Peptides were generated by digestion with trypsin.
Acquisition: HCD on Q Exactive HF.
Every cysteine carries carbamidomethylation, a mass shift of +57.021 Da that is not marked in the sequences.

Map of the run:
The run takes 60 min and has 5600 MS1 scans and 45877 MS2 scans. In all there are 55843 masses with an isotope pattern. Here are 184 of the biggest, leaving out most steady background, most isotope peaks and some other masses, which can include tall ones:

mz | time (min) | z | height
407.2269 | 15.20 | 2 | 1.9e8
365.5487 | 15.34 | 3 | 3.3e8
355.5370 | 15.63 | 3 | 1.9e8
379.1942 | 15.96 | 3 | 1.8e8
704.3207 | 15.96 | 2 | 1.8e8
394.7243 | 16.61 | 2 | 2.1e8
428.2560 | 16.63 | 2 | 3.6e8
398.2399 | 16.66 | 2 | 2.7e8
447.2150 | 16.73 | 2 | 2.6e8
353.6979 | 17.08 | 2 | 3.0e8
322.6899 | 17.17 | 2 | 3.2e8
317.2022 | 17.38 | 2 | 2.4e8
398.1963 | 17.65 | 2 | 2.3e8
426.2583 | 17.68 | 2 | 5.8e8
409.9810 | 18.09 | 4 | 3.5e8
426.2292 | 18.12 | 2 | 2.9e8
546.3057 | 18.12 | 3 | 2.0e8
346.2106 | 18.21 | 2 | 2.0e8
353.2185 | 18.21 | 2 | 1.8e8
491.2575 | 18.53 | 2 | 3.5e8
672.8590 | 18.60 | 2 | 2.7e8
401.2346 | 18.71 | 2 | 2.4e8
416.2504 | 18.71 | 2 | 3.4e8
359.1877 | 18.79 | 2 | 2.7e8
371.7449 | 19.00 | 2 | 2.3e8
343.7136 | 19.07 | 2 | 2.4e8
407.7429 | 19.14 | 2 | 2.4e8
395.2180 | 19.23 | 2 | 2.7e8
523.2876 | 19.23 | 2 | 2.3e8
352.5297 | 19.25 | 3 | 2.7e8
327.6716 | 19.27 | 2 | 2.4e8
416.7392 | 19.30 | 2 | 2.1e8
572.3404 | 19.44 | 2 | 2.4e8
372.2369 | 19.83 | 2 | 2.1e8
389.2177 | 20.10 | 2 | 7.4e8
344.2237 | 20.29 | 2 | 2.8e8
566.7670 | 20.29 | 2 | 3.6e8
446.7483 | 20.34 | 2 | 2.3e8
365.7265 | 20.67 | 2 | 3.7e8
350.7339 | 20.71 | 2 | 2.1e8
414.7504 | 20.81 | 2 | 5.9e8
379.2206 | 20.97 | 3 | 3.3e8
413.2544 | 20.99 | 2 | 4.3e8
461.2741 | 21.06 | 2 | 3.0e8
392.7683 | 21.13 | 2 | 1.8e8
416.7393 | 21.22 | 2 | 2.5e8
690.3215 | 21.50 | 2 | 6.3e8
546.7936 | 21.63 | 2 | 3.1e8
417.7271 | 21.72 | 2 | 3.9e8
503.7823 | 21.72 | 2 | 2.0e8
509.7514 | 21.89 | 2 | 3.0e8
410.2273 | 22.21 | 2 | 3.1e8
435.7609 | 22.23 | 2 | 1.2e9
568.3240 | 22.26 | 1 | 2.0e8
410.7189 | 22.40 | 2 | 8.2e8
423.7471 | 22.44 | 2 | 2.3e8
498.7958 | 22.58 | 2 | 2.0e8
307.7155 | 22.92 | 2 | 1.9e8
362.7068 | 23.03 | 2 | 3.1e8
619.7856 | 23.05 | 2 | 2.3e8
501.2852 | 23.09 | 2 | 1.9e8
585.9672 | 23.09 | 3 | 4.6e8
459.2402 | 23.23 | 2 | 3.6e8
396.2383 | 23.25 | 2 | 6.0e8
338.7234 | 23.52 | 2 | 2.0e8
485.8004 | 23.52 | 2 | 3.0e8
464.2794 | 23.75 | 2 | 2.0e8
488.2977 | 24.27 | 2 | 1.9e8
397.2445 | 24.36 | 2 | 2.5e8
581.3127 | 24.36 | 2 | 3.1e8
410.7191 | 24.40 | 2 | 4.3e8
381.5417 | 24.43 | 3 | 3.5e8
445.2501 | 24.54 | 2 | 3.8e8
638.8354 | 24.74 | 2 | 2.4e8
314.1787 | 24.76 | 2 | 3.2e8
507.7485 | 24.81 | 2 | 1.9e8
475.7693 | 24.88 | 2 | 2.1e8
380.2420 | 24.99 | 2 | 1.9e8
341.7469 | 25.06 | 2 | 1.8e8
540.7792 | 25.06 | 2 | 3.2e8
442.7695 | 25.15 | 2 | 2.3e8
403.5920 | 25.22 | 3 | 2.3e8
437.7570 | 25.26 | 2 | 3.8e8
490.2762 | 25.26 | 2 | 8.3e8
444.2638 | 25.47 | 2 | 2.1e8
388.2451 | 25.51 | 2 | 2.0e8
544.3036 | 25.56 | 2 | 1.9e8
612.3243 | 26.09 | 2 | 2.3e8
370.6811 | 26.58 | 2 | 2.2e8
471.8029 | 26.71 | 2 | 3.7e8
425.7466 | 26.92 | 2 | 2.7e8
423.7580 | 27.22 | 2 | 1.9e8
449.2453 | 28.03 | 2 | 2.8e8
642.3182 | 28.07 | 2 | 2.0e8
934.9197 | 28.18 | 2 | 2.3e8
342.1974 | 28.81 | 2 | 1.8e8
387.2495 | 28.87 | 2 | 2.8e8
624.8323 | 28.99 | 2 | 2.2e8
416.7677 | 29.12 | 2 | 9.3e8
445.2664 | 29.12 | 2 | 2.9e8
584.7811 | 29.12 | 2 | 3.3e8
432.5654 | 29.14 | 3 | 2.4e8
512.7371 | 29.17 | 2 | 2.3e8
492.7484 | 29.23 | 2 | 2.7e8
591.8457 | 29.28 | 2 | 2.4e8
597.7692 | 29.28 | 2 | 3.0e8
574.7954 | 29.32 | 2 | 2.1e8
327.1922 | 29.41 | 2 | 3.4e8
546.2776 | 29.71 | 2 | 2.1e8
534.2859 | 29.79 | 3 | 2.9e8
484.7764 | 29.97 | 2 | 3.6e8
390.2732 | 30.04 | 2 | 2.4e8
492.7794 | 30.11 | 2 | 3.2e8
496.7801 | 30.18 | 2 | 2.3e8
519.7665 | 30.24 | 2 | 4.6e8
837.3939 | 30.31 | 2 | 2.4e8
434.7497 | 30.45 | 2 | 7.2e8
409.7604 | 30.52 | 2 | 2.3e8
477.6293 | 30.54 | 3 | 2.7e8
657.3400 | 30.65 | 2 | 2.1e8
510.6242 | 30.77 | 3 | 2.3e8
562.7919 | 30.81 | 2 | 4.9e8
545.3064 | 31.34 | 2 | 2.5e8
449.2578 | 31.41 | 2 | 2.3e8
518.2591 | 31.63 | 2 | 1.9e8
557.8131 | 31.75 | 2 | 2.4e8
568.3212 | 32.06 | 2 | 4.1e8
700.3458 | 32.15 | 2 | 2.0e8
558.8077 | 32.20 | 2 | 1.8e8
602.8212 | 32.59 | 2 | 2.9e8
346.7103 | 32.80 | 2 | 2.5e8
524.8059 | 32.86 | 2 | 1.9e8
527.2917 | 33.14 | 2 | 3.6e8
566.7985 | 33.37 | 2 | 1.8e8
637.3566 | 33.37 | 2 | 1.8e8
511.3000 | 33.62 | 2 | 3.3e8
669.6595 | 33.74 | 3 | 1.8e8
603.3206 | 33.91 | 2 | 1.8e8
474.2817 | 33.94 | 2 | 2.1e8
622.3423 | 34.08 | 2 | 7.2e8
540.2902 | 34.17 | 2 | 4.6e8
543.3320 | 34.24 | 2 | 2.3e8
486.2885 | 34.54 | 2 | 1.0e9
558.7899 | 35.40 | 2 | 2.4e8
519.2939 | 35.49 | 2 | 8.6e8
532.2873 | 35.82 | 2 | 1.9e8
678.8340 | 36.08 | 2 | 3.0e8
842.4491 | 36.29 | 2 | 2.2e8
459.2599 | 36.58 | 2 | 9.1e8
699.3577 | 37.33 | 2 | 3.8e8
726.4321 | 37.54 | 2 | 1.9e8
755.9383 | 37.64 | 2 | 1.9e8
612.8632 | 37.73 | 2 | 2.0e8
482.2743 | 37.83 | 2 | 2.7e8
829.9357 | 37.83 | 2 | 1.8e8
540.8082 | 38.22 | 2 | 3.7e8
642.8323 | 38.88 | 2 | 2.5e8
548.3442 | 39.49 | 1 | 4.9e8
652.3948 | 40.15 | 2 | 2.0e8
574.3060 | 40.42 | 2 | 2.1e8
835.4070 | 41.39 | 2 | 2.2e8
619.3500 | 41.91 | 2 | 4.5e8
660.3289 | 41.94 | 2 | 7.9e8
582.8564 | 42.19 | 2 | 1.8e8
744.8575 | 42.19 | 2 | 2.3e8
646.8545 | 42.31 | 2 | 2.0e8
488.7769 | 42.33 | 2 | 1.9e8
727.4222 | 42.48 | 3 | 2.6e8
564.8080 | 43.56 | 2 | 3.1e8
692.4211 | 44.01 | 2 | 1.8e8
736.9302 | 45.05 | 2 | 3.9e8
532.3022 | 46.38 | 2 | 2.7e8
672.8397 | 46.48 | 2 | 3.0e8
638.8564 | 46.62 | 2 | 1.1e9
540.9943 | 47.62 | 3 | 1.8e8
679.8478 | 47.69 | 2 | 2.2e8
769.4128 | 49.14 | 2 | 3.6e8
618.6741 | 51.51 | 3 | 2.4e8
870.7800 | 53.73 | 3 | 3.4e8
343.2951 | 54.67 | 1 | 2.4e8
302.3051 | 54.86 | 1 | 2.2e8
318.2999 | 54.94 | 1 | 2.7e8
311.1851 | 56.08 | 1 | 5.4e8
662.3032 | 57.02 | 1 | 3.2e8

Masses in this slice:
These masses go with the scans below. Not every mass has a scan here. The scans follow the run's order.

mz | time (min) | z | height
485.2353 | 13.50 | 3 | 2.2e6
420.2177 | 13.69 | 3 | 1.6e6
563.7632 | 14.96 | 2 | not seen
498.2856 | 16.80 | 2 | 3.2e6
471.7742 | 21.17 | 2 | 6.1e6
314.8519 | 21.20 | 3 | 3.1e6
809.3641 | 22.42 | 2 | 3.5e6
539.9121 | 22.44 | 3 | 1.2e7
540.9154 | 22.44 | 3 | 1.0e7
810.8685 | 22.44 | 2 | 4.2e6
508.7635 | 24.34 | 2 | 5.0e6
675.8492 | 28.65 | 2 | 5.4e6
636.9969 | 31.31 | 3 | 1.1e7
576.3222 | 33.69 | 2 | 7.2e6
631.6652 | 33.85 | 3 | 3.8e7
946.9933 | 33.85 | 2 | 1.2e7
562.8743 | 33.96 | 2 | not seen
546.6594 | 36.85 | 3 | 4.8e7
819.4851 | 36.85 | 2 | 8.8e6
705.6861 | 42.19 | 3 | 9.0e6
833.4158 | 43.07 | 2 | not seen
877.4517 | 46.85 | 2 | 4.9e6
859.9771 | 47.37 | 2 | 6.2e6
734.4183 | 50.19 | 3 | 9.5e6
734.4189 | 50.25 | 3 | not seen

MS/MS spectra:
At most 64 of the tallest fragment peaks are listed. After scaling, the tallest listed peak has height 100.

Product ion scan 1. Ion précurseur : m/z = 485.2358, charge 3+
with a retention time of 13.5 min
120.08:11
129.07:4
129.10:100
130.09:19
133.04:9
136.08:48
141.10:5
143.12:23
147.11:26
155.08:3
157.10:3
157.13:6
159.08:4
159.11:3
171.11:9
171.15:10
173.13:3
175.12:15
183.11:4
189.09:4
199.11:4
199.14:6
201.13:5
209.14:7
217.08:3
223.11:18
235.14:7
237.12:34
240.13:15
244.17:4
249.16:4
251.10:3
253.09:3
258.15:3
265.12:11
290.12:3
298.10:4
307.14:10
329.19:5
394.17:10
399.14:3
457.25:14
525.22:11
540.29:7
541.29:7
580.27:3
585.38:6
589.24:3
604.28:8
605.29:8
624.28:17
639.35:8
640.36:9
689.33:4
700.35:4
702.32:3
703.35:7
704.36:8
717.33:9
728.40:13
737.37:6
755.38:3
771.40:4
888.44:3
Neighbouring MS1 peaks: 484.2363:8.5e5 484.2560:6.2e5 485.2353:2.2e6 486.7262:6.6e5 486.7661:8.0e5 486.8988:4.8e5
Match: KSYGGSHIVMSCK, 99%
Interpreted peaks: 129.10 (y1-H2O+), 130.09 (y1-NH3+), 133.04 (imm C(cam)), 136.08 (imm Y), 147.11 (y1+), 199.11 (b2-NH3+), 290.12 (y2-NH3+), 307.14 (y2+), 394.17 (y3+), 525.22 (y4+), 580.27 (b6+), 624.28 (y5+), 689.33 (a7+), 717.33 (b7+), 737.37 (y6+)

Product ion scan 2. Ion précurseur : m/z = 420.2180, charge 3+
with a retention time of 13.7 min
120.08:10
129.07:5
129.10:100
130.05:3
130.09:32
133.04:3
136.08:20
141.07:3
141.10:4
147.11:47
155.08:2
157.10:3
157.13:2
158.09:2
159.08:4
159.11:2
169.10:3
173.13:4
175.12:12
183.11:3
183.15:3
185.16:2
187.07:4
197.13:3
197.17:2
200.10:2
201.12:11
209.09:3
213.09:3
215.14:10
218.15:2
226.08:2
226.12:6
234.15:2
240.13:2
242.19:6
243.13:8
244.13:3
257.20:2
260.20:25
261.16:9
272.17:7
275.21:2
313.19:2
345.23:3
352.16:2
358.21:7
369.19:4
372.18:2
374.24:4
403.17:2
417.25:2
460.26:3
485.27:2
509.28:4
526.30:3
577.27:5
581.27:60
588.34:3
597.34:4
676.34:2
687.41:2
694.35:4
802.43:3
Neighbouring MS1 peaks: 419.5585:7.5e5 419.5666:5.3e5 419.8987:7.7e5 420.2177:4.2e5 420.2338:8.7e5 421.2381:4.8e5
Match: not identified

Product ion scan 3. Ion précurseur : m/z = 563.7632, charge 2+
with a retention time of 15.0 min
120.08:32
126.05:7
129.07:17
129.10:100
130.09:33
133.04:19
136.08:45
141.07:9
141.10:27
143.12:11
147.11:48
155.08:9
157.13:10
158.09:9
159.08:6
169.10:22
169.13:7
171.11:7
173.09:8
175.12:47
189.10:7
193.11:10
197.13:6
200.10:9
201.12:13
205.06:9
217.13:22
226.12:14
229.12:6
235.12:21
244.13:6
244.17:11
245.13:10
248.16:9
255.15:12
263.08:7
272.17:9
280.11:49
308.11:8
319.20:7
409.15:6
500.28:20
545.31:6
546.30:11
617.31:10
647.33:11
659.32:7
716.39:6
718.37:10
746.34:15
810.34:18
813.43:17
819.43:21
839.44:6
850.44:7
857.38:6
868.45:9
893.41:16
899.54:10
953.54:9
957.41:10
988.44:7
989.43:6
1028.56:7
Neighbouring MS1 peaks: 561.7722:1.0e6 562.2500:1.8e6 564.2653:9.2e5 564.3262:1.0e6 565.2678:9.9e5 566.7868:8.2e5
Match: CFTAAQEATK, 99%
Interpreted peaks: 120.08 (imm F), 129.10 (y1-H2O+), 130.09 (y1-NH3+), 133.04 (a1+), 147.11 (y1+), 248.16 (y2+), 280.11 (a2+), 308.11 (b2+), 319.20 (y3+), 409.15 (b3+), 647.33 (y6+), 718.37 (y7+), 819.43 (y8+)

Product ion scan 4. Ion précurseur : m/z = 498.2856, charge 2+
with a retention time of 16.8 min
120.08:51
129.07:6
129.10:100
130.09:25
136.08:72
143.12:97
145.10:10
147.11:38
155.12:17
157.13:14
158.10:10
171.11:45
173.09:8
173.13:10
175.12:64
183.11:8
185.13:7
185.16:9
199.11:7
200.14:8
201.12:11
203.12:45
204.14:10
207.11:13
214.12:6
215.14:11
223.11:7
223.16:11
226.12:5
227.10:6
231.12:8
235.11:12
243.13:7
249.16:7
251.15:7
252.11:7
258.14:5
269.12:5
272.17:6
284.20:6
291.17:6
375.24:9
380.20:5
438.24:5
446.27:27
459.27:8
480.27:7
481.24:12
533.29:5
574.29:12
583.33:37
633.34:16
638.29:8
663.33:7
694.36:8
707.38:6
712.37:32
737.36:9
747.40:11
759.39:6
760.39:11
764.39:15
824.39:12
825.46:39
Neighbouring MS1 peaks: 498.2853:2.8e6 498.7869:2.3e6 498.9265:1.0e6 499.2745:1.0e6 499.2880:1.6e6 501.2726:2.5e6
Match: AVLEHALSR, 99%
Interpreted peaks: 143.12 (a2+), 171.11 (b2+), 175.12 (y1+), 284.20 (b3+), 375.24 (y3+), 380.20 (LEH internal), 446.27 (y4+), 583.33 (y5+), 694.36 (y6-H2O+), 712.37 (y6+), 825.46 (y7+)

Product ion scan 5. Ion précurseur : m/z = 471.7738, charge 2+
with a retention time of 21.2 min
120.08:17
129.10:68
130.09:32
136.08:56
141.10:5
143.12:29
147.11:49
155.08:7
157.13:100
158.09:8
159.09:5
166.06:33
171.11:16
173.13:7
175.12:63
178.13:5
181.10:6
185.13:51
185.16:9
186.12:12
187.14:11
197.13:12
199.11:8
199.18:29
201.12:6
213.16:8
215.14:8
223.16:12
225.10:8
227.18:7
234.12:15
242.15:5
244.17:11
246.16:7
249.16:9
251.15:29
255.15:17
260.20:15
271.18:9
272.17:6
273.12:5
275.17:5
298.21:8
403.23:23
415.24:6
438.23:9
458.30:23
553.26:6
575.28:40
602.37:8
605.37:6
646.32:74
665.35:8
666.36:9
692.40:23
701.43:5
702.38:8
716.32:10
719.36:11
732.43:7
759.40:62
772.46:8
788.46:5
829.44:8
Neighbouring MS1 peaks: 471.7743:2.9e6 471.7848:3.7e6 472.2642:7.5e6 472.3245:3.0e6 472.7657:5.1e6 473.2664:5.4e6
Match: IHSFPTLK, 99%
Interpreted peaks: 120.08 (imm F), 129.10 (y1-H2O+), 130.09 (y1-NH3+), 147.11 (y1+), 223.16 (a2+), 234.12 (b4-H2O++), 251.15 (b2+), 260.20 (y2+), 458.30 (y4+), 605.37 (y5+), 692.40 (y6+)

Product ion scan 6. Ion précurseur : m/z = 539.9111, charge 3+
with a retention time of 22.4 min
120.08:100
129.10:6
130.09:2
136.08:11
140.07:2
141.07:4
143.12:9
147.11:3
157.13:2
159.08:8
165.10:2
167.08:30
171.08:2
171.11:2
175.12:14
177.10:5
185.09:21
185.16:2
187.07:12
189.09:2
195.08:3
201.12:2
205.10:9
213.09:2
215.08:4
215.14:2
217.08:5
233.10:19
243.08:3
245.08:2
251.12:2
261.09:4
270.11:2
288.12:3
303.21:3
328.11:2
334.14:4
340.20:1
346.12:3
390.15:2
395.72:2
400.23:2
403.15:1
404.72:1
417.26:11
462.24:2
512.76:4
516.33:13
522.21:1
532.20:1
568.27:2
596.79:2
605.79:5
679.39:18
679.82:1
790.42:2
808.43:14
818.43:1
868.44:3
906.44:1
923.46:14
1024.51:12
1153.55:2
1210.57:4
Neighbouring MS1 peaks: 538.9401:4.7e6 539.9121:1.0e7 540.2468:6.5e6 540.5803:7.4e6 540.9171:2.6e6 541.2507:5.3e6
Match: EMFGETDEYVNKR, 99%
Interpreted peaks: 120.08 (imm F), 136.08 (imm Y), 159.08 (GE-CO internal), 175.12 (y1+), 177.10 (FG-CO internal), 187.07 (GE internal), 189.09 (TD-CO internal), 205.10 (FG internal), 217.08 (TD internal), 233.10 (a2+), 243.08 (b2-H2O+), 245.08 (DE internal), 261.09 (b2+), 270.11 (GET-H2O internal), 288.12 (GET internal), 303.21 (y2+), 328.11 (ETD-H2O internal), 334.14 (FGE internal), 340.20 (y5++), 346.12 (ETD internal), 390.15 (b3-H2O+), 395.72 (y6-H2O++), 400.23 (y3-NH3+), 403.15 (GETD internal), 404.72 (y6++), 417.26 (y3+), 512.76 (y8++), 516.33 (y4+), 568.27 (y9-H2O++), 596.79 (y10-H2O++), 605.79 (y10++), 679.39 (y5+), 790.42 (y6-H2O+), 808.43 (y6+), 906.44 (y7-NH3+), 923.46 (y7+), 1024.51 (y8+), 1153.55 (y9+), 1210.57 (y10+)

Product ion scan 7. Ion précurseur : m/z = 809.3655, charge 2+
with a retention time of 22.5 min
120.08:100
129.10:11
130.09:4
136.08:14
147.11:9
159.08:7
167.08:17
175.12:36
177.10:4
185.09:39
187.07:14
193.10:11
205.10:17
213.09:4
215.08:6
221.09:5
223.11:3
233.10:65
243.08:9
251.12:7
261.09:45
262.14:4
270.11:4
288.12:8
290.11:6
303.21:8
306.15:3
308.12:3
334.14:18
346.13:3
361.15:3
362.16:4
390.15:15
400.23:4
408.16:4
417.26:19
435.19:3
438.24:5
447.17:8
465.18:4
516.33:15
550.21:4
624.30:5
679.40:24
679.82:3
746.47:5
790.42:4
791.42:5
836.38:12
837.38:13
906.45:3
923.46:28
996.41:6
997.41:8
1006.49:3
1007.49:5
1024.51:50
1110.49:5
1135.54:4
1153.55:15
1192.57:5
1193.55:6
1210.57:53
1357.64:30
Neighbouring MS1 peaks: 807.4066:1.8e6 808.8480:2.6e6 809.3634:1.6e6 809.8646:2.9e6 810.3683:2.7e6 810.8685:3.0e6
The same neutral mass as scan 6, in a different charge state and at about the same time. Shared peaks include that scan's y2+, y3+, y4+, y5+, y7+, y8+, y9+ and y10+.
Match: EMFGETDEYVNKR, 99%
Interpreted peaks: 120.08 (imm F), 136.08 (imm Y), 159.08 (GE-CO internal), 175.12 (y1+), 177.10 (FG-CO internal), 187.07 (GE internal), 205.10 (FG internal), 233.10 (a2+), 243.08 (b2-H2O+), 261.09 (b2+), 270.11 (GET-H2O internal), 288.12 (GET internal), 303.21 (y2+), 334.14 (FGE internal), 346.13 (ETD internal), 390.15 (b3-H2O+), 400.23 (y3-NH3+), 408.16 (b3+), 417.26 (y3+), 435.19 (FGET internal), 447.17 (b4-H2O+), 465.18 (b4+), 516.33 (y4+), 679.40 (y5+), 790.42 (y6-H2O+), 923.46 (y7+), 1006.49 (y8-H2O+), 1007.49 (y8-NH3+), 1024.51 (y8+), 1135.54 (y9-H2O+), 1153.55 (y9+), 1192.57 (y10-H2O+), 1193.55 (y10-NH3+), 1210.57 (y10+), 1357.64 (y11+)

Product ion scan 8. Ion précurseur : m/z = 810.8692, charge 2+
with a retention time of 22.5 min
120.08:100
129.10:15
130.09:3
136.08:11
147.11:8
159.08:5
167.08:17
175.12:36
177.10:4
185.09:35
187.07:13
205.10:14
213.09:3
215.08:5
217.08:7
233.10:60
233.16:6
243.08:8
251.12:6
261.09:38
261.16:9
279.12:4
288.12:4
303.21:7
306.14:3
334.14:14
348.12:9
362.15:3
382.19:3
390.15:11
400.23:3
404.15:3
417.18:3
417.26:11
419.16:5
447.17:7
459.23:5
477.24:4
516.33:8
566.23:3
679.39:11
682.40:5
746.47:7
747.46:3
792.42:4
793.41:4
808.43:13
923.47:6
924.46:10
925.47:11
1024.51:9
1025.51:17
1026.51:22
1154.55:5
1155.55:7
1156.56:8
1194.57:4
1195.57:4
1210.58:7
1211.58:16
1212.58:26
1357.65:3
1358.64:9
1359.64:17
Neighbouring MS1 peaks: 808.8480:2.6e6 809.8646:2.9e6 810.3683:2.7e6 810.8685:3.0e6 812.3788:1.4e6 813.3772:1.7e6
Match: EMFGETDEYVNKR selected as M+3, 99%
Interpreted peaks: 120.08 (imm F), 136.08 (imm Y), 159.08 (GE-CO internal), 175.12 (y1+), 177.10 (FG-CO internal), 187.07 (GE internal), 205.10 (FG internal), 217.08 (TD internal), 233.10 (a2+), 243.08 (b2-H2O+), 251.12 (MF-CO internal), 261.09 (b2+), 279.12 (MF internal), 288.12 (GET internal), 303.21 (y2+), 334.14 (FGE internal), 390.15 (b3-H2O+), 400.23 (y3-NH3+), 417.26 (y3+), 447.17 (b4-H2O+), 516.33 (y4+), 679.39 (y5+), 808.43 (y6+), 923.47 (y7+), 924.46 (y7+ iso1), 925.47 (y7+ iso2), 1024.51 (y8+), 1025.51 (y8+ iso1), 1026.51 (y8+ iso2), 1210.58 (y10+), 1211.58 (y10+ iso1), 1212.58 (y10+ iso2), 1357.65 (y11+), 1358.64 (y11+ iso1), 1359.64 (y11+ iso2)

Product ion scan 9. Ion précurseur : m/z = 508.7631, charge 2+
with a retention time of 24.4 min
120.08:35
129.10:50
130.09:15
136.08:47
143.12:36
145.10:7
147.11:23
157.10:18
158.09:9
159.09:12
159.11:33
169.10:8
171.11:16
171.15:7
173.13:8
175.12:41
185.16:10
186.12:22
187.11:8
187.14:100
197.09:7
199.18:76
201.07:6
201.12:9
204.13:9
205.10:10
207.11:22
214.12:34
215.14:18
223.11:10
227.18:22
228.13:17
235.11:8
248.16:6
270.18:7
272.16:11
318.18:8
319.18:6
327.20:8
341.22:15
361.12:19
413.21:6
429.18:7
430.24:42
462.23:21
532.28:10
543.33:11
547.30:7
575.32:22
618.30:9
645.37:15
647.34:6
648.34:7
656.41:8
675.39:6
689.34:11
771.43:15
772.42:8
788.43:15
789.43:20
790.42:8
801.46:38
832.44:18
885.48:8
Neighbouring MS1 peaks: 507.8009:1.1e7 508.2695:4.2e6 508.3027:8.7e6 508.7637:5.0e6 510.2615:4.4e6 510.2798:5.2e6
Match: MNDLIPGTR, 99%
Interpreted peaks: 158.09 (y1-NH3+), 175.12 (y1+), 207.11 (y4-NH3++), 361.12 (b3+), 413.21 (y4-NH3+), 430.24 (y4+), 543.33 (y5+), 656.41 (y6+), 771.43 (y7+), 885.48 (y8+)

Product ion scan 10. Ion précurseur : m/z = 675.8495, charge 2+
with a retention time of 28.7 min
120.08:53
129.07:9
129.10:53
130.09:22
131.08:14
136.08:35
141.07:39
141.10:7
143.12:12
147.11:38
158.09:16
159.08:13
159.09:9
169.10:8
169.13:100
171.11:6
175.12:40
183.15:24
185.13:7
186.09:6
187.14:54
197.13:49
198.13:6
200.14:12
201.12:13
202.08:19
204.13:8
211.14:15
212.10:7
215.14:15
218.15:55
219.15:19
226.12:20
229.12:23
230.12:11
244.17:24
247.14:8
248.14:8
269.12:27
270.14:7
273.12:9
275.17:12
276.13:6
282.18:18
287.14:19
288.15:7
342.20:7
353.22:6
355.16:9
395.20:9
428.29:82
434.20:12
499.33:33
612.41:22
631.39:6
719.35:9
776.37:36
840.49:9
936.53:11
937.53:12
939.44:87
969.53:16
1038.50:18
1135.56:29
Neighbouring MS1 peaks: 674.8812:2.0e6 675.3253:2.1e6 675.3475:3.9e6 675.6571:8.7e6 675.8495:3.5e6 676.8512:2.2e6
Match: TLPVYGGQMIDR selected as M+1, 99%
Interpreted peaks: 136.08 (imm Y), 158.09 (y1-NH3+), 175.12 (y1+), 187.14 (a2+), 197.13 (b2-H2O+), 215.14 (b2+), 273.12 (y2-NH3+), 719.35 (y6+), 776.37 (y7+), 939.44 (y8+), 1038.50 (y9+), 1135.56 (y10+)

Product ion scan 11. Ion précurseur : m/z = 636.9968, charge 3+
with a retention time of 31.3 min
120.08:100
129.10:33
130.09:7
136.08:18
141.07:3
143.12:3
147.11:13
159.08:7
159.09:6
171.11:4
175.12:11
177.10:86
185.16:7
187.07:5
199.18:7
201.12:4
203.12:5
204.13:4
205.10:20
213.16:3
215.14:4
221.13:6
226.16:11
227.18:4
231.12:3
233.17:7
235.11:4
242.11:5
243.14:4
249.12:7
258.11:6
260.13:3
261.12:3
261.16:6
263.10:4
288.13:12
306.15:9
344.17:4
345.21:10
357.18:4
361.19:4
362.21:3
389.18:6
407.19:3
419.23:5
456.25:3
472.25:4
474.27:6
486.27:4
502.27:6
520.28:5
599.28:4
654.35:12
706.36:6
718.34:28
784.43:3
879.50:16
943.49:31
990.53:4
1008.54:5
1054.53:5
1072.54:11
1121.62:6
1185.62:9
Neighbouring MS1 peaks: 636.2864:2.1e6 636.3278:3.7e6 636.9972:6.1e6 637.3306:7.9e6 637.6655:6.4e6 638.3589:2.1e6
Match: GFTGTFLIEPKPM[Oxidation]EPTK, 98%
Interpreted peaks: 120.08 (imm F), 129.10 (y1-H2O+), 130.09 (y1-NH3+), 141.07 (TG-H2O internal), 147.11 (y1+), 159.08 (TG internal), 177.10 (a2+), 205.10 (b2+), 215.14 (IE-CO internal), 221.13 (FT-CO internal), 226.16 (PK internal), 233.17 (FL-CO internal), 242.11 (TGT-H2O internal), 243.14 (IE internal), 249.12 (FT internal), 260.13 (TGT internal), 261.16 (FL internal), 288.13 (b3-H2O+), 306.15 (b3+), 345.21 (y3+), 407.19 (FTGT internal), 419.23 (GTFL internal), 456.25 (y4-H2O+), 472.25 (y8++), 599.28 (PKPM[Oxidation]E internal), 654.35 (y6-CH4SO+), 706.36 (b7-H2O+), 718.34 (y6+), 879.50 (y8-CH4SO+), 943.49 (y8+), 1008.54 (y9-CH4SO+), 1054.53 (y9-H2O+), 1072.54 (y9+), 1121.62 (y10-CH4SO+), 1185.62 (y10+)

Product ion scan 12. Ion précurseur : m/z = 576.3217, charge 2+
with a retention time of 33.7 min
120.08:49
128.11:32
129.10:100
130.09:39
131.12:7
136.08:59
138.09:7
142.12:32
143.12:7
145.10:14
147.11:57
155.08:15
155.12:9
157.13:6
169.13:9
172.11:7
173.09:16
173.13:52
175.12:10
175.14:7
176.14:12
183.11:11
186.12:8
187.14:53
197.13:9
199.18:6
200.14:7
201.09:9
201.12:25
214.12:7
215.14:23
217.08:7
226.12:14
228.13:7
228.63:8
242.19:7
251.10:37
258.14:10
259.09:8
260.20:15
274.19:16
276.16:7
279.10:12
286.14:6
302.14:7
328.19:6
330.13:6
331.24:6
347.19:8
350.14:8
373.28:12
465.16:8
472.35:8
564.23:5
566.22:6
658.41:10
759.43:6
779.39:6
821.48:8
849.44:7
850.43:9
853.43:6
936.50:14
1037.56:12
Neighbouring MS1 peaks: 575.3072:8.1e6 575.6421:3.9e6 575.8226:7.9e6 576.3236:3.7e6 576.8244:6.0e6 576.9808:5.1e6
Match: ITDYADVLLK selected as M+1, 99%
Interpreted peaks: 129.10 (y1-H2O+), 130.09 (y1-NH3+), 136.08 (imm Y), 147.11 (y1+), 187.14 (a2+), 197.13 (b2-H2O+), 215.14 (b2+), 242.19 (y2-H2O+), 260.20 (y2+), 286.14 (ADV internal), 328.19 (DVL internal), 350.14 (DYA internal), 373.28 (y3+), 465.16 (DYAD internal), 472.35 (y4+), 658.41 (y6+), 821.48 (y7+), 936.50 (y8+), 1037.56 (y9+)

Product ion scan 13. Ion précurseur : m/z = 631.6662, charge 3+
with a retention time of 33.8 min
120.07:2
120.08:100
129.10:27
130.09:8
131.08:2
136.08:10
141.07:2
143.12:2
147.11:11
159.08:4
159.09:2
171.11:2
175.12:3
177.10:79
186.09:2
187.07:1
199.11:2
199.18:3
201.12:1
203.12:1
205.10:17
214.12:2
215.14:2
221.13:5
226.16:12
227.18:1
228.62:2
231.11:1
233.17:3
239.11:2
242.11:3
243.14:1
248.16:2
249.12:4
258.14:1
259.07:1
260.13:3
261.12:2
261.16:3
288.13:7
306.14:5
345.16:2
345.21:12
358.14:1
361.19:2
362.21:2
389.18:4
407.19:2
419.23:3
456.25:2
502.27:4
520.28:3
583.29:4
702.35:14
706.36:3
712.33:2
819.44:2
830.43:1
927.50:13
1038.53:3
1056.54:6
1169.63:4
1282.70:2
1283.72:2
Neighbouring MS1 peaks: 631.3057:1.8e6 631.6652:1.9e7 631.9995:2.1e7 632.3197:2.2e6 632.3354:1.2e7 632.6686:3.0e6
Relative to scan 11, this peptide measures about 15.99 Da lighter. Recurring here: that scan's b2+, b3+, y1+ and y3+. Moved by the same mass: scan 11's y6+ to 702.35, y8+ to 927.50, y9+ to 1056.54, y10+ to 1169.63.
Match: GFTGTFLIEPKPMEPTK, 98%
Interpreted peaks: 120.08 (imm F), 129.10 (y1-H2O+), 130.09 (y1-NH3+), 131.08 (TG-CO internal), 141.07 (TG-H2O internal), 147.11 (y1+), 159.08 (TG internal), 171.11 (PT-CO internal), 177.10 (a2+), 199.11 (PT internal), 205.10 (b2+), 215.14 (IE-CO internal), 221.13 (FT-CO internal), 226.16 (PK internal), 231.11 (FT-H2O internal), 233.17 (FL-CO internal), 243.14 (IE internal), 248.16 (y2+), 249.12 (FT internal), 261.16 (FL internal), 288.13 (b3-H2O+), 306.14 (b3+), 345.16 (b4-H2O+), 345.21 (y3+), 358.14 (PME internal), 362.21 (TFL internal), 407.19 (FTGT internal), 419.23 (GTFL internal), 456.25 (y4-H2O+), 583.29 (PKPME internal), 702.35 (y6+), 706.36 (b7-H2O+), 819.44 (b8-H2O+), 830.43 (y7+), 927.50 (y8+), 1038.53 (y9-H2O+), 1056.54 (y9+), 1169.63 (y10+), 1282.70 (y11+)

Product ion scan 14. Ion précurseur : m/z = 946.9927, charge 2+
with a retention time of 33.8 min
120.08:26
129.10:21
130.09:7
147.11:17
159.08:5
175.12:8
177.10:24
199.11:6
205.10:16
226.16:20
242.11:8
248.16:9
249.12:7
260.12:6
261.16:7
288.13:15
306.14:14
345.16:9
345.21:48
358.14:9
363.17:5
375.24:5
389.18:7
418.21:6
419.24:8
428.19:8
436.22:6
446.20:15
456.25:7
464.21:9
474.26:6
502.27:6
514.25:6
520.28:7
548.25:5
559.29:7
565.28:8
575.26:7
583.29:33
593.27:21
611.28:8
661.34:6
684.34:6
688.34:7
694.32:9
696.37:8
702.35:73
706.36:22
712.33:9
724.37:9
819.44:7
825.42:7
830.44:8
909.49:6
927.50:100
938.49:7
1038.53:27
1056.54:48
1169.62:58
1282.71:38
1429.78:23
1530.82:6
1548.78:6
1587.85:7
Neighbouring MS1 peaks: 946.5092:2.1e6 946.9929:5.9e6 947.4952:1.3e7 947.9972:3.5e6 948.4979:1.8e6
Same neutral mass as scan 13, at another charge and at about the same time. Recurring here: scan 13's y2+, y3+, y6+, y7+, y8+, y9+, y10+ and y11+.
Match: GFTGTFLIEPKPMEPTK, 99%
Interpreted peaks: 120.08 (imm F), 129.10 (y1-H2O+), 130.09 (y1-NH3+), 147.11 (y1+), 159.08 (TG internal), 177.10 (a2+), 199.11 (PT internal), 205.10 (b2+), 226.16 (PK internal), 248.16 (y2+), 249.12 (FT internal), 261.16 (FL internal), 288.13 (b3-H2O+), 306.14 (b3+), 345.16 (b4-H2O+), 345.21 (y3+), 358.14 (PME internal), 363.17 (b4+), 436.22 (a5+), 446.20 (b5-H2O+), 456.25 (y4-H2O+), 464.21 (b5+), 474.26 (y4+), 583.29 (a6+), 593.27 (b6-H2O+), 611.28 (b6+), 684.34 (y6-H2O+), 696.37 (a7+), 702.35 (y6+), 706.36 (b7-H2O+), 724.37 (b7+), 819.44 (b8-H2O+), 830.44 (y7+), 909.49 (y8-H2O+), 927.50 (y8+), 1038.53 (y9-H2O+), 1056.54 (y9+), 1169.62 (y10+), 1282.71 (y11+), 1429.78 (y12+), 1530.82 (y13+), 1548.78 (b14+), 1587.85 (y14+)

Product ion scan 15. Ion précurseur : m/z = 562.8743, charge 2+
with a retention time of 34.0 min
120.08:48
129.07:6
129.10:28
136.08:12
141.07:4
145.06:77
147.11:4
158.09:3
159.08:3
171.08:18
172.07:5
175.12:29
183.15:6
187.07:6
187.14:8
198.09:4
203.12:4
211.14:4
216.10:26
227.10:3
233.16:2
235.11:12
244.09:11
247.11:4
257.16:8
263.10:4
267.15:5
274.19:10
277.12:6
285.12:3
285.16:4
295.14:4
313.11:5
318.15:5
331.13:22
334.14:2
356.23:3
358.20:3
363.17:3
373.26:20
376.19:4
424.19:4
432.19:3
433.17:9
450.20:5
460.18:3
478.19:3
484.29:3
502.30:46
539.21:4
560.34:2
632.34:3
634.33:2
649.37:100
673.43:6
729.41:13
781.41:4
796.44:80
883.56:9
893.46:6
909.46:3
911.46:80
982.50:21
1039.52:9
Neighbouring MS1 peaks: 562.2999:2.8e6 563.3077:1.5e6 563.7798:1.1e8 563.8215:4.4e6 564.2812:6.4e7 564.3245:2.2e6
Match: KIPILGSLVGK, 50% / something else, 50%
Interpreted peaks: 129.10 (y1-H2O+), 147.11 (y1+), 560.34 (y6+), 673.43 (y7+), 883.56 (y9+)
Probable co-eluting peptide: SGADFFEVVR (2+, m/z 563.78): 145.06 (b2+), 175.12 (y1+), 216.10 (b3+), 274.19 (y2+), 331.13 (b4+), 373.26 (y3+), 478.19 (b5+), 502.30 (y4+), 649.37 (y5+), 796.44 (y6+), 911.46 (y7+), 982.50 (y8+), 1039.52 (y9+)

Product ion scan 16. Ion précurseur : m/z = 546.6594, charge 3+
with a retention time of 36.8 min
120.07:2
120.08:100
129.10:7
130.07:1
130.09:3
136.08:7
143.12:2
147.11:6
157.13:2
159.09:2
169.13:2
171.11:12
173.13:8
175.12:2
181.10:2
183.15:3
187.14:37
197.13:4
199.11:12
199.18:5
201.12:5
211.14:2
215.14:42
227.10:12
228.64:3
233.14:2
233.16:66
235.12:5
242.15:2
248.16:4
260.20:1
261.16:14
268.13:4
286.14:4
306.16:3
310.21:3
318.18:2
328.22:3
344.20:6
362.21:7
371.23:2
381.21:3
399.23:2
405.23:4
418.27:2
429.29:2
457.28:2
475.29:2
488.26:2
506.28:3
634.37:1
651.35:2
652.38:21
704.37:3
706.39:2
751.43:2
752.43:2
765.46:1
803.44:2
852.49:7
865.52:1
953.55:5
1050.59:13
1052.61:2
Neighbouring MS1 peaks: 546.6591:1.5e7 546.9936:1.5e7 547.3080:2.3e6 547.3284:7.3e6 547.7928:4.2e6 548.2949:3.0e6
Match: FITLIPTSLPHAVTK, 99%
Interpreted peaks: 120.08 (imm F), 129.10 (y1-H2O+), 130.09 (y1-NH3+), 143.12 (AV-CO internal), 147.11 (y1+), 171.11 (AV internal), 181.10 (PT-H2O internal), 183.15 (IP-CO internal), 187.14 (IT-CO internal), 197.13 (IT-H2O internal), 199.11 (PT internal), 201.12 (y4-NH3++), 211.14 (IP internal), 215.14 (IT internal), 233.16 (a2+), 235.12 (PH internal), 248.16 (y2+), 261.16 (b2+), 268.13 (PTS-H2O internal), 286.14 (PTS internal), 306.16 (PHA internal), 310.21 (ITL-H2O internal), 318.18 (y6-NH3++), 328.22 (ITL internal), 344.20 (b3-H2O+), 362.21 (b3+), 399.23 (IPTS internal), 405.23 (PHAV internal), 418.27 (y4+), 457.28 (b4-H2O+), 475.29 (b4+), 506.28 (PHAVT internal), 634.37 (y6-H2O+), 652.38 (y6+), 765.46 (y7+), 852.49 (y8+), 953.55 (y9+), 1050.59 (y10+)

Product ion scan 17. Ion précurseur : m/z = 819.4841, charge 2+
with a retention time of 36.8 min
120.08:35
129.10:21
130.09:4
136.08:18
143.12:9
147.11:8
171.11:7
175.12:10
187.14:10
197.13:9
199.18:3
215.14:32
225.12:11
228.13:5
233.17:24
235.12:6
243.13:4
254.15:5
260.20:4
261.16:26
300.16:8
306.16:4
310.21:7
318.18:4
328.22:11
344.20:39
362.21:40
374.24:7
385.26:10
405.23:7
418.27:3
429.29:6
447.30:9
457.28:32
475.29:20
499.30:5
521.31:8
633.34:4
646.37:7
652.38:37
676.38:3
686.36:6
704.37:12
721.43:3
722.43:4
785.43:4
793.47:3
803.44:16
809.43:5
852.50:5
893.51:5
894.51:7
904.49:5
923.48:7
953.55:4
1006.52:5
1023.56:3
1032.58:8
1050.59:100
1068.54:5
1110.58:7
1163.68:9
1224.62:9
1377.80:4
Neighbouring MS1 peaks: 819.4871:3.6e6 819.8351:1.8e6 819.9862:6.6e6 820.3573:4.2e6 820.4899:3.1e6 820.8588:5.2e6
Same neutral mass as scan 16, in a different charge state and at about the same time. Recurring here: that scan's b3+, b4+, y1+, y4+, y6+, y8+, y9+ and y10+.
Match: FITLIPTSLPHAVTK, 99%
Interpreted peaks: 120.08 (imm F), 129.10 (y1-H2O+), 130.09 (y1-NH3+), 143.12 (AV-CO internal), 147.11 (y1+), 171.11 (AV internal), 187.14 (IT-CO internal), 197.13 (IT-H2O internal), 215.14 (IT internal), 233.17 (a2+), 235.12 (PH internal), 261.16 (b2+), 306.16 (PHA internal), 310.21 (ITL-H2O internal), 328.22 (ITL internal), 344.20 (b3-H2O+), 362.21 (b3+), 405.23 (PHAV internal), 418.27 (y4+), 447.30 (a4+), 457.28 (b4-H2O+), 475.29 (b4+), 633.34 (PTSLPH internal), 646.37 (b12++), 652.38 (y6+), 852.50 (y8+), 953.55 (y9+), 1032.58 (y10-H2O+), 1050.59 (y10+), 1163.68 (y11+), 1377.80 (y13+)
Probable co-eluting peptide: ELGLNSETATVFNLK (2+, m/z 818.43): 243.13 (b2+), 260.20 (y2+), 300.16 (b3+), 374.24 (y3+), 521.31 (y4+), 893.51 (y8+)

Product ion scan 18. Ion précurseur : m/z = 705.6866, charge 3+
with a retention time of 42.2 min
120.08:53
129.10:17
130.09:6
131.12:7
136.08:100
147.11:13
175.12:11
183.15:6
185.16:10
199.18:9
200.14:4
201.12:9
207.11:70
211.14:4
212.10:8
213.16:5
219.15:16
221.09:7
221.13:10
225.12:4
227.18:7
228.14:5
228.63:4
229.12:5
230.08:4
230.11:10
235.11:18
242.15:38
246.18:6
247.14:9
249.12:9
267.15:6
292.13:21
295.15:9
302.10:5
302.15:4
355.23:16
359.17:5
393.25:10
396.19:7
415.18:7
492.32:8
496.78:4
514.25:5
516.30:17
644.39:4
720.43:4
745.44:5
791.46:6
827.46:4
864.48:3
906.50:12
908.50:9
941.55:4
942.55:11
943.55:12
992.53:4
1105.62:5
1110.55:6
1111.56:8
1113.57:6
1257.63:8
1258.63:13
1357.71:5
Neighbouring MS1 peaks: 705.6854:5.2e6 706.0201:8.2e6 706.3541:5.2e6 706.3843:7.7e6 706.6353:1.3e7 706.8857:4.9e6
Match: AYGATFFVFSDYTKPMLR selected as M+1, 99%
Interpreted peaks: 120.08 (imm F), 136.08 (imm Y), 175.12 (y1+), 207.11 (a2+), 212.10 (GAT-H2O internal), 219.15 (FV-CO internal), 221.09 (YG internal), 221.13 (TF-CO internal), 230.11 (GAT internal), 235.11 (b2+), 247.14 (FV internal), 249.12 (TF internal), 267.15 (FF-CO internal), 292.13 (b3+), 295.15 (FF internal), 396.19 (TFF internal), 516.30 (y4+), 644.39 (y5+), 745.44 (y6+), 908.50 (y7+), 1110.55 (y9+), 1111.56 (y9+ iso1), 1257.63 (y10+), 1258.63 (y10+ iso1)

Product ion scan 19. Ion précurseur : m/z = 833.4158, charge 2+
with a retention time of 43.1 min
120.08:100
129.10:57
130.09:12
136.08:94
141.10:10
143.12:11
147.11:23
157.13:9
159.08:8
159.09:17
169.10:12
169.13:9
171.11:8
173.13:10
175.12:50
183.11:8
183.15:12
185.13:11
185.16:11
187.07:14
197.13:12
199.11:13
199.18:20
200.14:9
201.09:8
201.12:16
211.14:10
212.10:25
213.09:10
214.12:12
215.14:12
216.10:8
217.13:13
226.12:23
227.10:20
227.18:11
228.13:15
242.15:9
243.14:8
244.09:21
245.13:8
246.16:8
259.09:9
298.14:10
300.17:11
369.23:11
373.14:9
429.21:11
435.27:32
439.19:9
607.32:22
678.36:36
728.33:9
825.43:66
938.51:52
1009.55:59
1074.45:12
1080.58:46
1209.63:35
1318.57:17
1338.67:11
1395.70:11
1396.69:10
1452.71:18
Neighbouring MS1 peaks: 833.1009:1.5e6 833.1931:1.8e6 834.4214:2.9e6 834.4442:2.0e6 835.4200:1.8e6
Match: GGVGGEEAALFAGDLFR, 99%
Interpreted peaks: 120.08 (imm F), 157.13 (AL-CO internal), 159.08 (GE-CO internal), 175.12 (y1+), 185.13 (AL internal), 187.07 (GE internal), 201.09 (EA internal), 214.12 (b3+), 244.09 (GGE internal), 259.09 (EE internal), 373.14 (GGEE internal), 435.27 (y3+), 439.19 (b6-H2O+), 607.32 (y5+), 678.36 (y6+), 825.43 (y7+), 938.51 (y8+), 1009.55 (y9+), 1080.58 (y10+), 1209.63 (y11+), 1338.67 (y12+), 1395.70 (y13+), 1452.71 (y14+)

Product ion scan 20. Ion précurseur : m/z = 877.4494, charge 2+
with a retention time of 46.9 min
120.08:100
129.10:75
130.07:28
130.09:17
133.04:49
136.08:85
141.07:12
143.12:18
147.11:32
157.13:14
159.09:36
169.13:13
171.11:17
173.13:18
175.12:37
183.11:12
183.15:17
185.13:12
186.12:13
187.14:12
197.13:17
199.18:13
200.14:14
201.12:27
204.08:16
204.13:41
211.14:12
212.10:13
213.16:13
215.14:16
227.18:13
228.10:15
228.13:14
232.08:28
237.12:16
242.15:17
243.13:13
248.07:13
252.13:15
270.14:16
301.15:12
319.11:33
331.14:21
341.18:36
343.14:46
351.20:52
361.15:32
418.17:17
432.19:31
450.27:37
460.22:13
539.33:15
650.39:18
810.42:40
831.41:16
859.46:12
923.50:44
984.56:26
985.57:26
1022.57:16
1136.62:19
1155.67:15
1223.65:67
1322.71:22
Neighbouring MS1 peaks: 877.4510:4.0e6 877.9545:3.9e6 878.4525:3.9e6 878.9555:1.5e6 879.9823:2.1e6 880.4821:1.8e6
Match: LSCAVSNVICSIVFGK, 99%
Interpreted peaks: 120.08 (imm F), 129.10 (y1-H2O+), 130.09 (y1-NH3+), 133.04 (imm C(cam)), 143.12 (AV-CO internal), 147.11 (y1+), 171.11 (AV internal), 173.13 (a2+), 183.11 (b2-H2O+), 186.12 (y2-H2O+), 201.12 (b2+), 204.08 (CA-CO internal), 204.13 (y2+), 213.16 (VI internal), 232.08 (CA internal), 248.07 (SC internal), 301.15 (VSN internal), 319.11 (SCA internal), 331.14 (CAV internal), 343.14 (b3-H2O+), 351.20 (y3+), 361.15 (b3+), 418.17 (SCAV internal), 432.19 (b4+), 450.27 (y4+), 460.22 (VICS internal), 650.39 (y6+), 810.42 (y7+), 831.41 (b8+), 923.50 (y8+), 1022.57 (y9+), 1136.62 (y10+), 1223.65 (y11+), 1322.71 (y12+)

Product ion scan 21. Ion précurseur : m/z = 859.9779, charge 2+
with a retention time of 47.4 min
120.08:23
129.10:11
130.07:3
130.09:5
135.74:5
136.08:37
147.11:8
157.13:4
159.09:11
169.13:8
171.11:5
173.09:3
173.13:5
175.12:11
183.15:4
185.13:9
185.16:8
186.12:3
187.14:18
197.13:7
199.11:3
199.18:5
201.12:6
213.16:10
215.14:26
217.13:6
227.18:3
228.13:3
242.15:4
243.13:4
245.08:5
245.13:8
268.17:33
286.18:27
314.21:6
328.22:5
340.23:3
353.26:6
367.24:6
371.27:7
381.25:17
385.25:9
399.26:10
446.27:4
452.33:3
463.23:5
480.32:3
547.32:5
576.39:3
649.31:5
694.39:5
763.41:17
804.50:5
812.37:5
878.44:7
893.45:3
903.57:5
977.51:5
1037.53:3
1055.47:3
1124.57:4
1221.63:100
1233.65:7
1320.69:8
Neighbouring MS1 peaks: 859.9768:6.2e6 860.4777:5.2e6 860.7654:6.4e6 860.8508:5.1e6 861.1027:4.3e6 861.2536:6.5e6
Match: LATLVPFVDAFQLER, 99%
Interpreted peaks: 120.08 (imm F), 157.13 (a2+), 169.13 (VP-CO internal), 173.09 (AT internal), 175.12 (y1+), 185.13 (b2+), 185.16 (LV-CO internal), 197.13 (VP internal), 213.16 (LV internal), 217.13 (PF-CO internal), 242.15 (QL internal), 243.13 (LE internal), 245.13 (PF internal), 268.17 (b3-H2O+), 286.18 (b3+), 314.21 (TLV internal), 371.27 (a4+), 381.25 (b4-H2O+), 385.25 (ATLV internal), 399.26 (b4+), 480.32 (b5-H2O+), 763.41 (y6+), 878.44 (y7+), 977.51 (y8+), 1124.57 (y9+), 1221.63 (y10+), 1320.69 (y11+)
Probable co-eluting peptide: TLILSLDPVTVEDQGWYWCGVK (3+, m/z 860.43): 147.11 (y1+), 215.14 (b2+), 328.22 (b3+), 463.23 (y4+), 649.31 (y5+), 812.37 (y6+), 1055.47 (y8+)

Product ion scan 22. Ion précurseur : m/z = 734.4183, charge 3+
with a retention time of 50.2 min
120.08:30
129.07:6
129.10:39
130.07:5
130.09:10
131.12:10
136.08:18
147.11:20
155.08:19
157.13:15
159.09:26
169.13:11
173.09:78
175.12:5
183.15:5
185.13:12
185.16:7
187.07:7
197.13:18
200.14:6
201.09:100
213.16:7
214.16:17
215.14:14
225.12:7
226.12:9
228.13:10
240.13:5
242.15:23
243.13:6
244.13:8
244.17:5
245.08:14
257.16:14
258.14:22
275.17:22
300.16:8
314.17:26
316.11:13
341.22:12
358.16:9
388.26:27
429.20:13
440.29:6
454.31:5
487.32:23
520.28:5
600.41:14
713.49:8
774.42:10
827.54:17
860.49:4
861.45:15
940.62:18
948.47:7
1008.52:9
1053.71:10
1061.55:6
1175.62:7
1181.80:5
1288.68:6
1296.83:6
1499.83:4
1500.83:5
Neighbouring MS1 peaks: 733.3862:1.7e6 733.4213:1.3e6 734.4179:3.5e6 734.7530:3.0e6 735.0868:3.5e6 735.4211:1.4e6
Match: AELADELYDKILNLIVIQK, 99%
Interpreted peaks: 129.10 (y1-H2O+), 130.09 (y1-NH3+), 136.08 (imm Y), 147.11 (y1+), 157.13 (LA-CO internal), 173.09 (a2+), 185.13 (LA internal), 185.16 (IV-CO internal), 187.07 (AD internal), 200.14 (LN-CO internal), 201.09 (b2+), 213.16 (IV internal), 214.16 (IQ-CO internal), 228.13 (LN internal), 242.15 (IQ internal), 244.13 (DK internal), 244.17 (y4++), 245.08 (DE internal), 257.16 (y2-H2O+), 258.14 (y2-NH3+), 275.17 (y2+), 300.16 (LAD internal), 314.17 (b3+), 316.11 (ADE internal), 341.22 (ILN internal), 358.16 (DEL internal), 388.26 (y3+), 429.20 (ELAD internal), 454.31 (ILNL internal), 487.32 (y4+), 520.28 (LYDK internal), 600.41 (y5+), 713.49 (y6+), 827.54 (y7+), 940.62 (y8+), 1053.71 (y9+), 1181.80 (y10+), 1296.83 (y11+)

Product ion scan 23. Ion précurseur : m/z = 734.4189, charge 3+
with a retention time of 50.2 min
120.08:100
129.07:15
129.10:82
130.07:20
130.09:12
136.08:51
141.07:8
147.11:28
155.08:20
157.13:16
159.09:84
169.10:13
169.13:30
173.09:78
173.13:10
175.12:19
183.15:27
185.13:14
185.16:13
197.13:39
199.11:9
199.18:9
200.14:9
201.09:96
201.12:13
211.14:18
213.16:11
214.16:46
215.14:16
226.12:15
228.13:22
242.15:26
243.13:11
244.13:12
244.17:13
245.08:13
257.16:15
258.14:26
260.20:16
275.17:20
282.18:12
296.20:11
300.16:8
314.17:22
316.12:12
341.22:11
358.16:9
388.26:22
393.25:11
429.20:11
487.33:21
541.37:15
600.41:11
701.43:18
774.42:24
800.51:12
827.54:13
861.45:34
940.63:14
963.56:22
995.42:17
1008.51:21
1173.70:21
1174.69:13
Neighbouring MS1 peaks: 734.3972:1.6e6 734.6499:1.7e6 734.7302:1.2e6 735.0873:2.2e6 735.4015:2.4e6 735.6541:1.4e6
The same precursor as scan 22 and at about the same time. Recurring here: that scan's y1+, y2+, y3+, y4+, y4++, y5+, y7+ and y8+.
Match: AELADELYDKILNLIVIQK, 99%
Interpreted peaks: 129.10 (y1-H2O+), 130.09 (y1-NH3+), 136.08 (imm Y), 147.11 (y1+), 173.09 (a2+), 201.09 (b2+), 244.17 (y4++), 257.16 (y2-H2O+), 258.14 (y2-NH3+), 275.17 (y2+), 300.16 (LAD internal), 314.17 (b3+), 316.12 (ADE internal), 341.22 (ILN internal), 358.16 (DEL internal), 388.26 (y3+), 429.20 (ELAD internal), 487.33 (y4+), 600.41 (y5+), 827.54 (y7+), 940.63 (y8+)

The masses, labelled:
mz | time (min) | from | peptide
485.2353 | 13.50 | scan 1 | KSYGGSHIVMSCK
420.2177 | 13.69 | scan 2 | unassigned
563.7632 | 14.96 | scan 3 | CFTAAQEATK
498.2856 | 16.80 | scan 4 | AVLEHALSR
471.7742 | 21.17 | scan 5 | IHSFPTLK
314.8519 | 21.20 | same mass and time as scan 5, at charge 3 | IHSFPTLK
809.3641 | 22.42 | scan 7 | EMFGETDEYVNKR
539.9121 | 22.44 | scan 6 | EMFGETDEYVNKR
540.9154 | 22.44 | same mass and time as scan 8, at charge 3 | EMFGETDEYVNKR selected as M+3
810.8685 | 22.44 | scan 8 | EMFGETDEYVNKR selected as M+3
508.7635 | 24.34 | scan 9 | MNDLIPGTR
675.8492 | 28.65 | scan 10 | TLPVYGGQMIDR selected as M+1
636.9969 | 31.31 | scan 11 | GFTGTFLIEPKPM[Oxidation]EPTK
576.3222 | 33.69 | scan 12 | ITDYADVLLK selected as M+1
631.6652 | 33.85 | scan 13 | GFTGTFLIEPKPMEPTK
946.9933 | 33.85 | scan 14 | GFTGTFLIEPKPMEPTK
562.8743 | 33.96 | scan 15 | KIPILGSLVGK (only a guess)
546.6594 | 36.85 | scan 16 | FITLIPTSLPHAVTK
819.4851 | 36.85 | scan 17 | FITLIPTSLPHAVTK
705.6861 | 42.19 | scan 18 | AYGATFFVFSDYTKPMLR selected as M+1
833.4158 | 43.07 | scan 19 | GGVGGEEAALFAGDLFR
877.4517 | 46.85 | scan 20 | LSCAVSNVICSIVFGK
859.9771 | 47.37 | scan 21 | LATLVPFVDAFQLER
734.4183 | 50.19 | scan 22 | AELADELYDKILNLIVIQK
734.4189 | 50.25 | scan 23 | AELADELYDKILNLIVIQK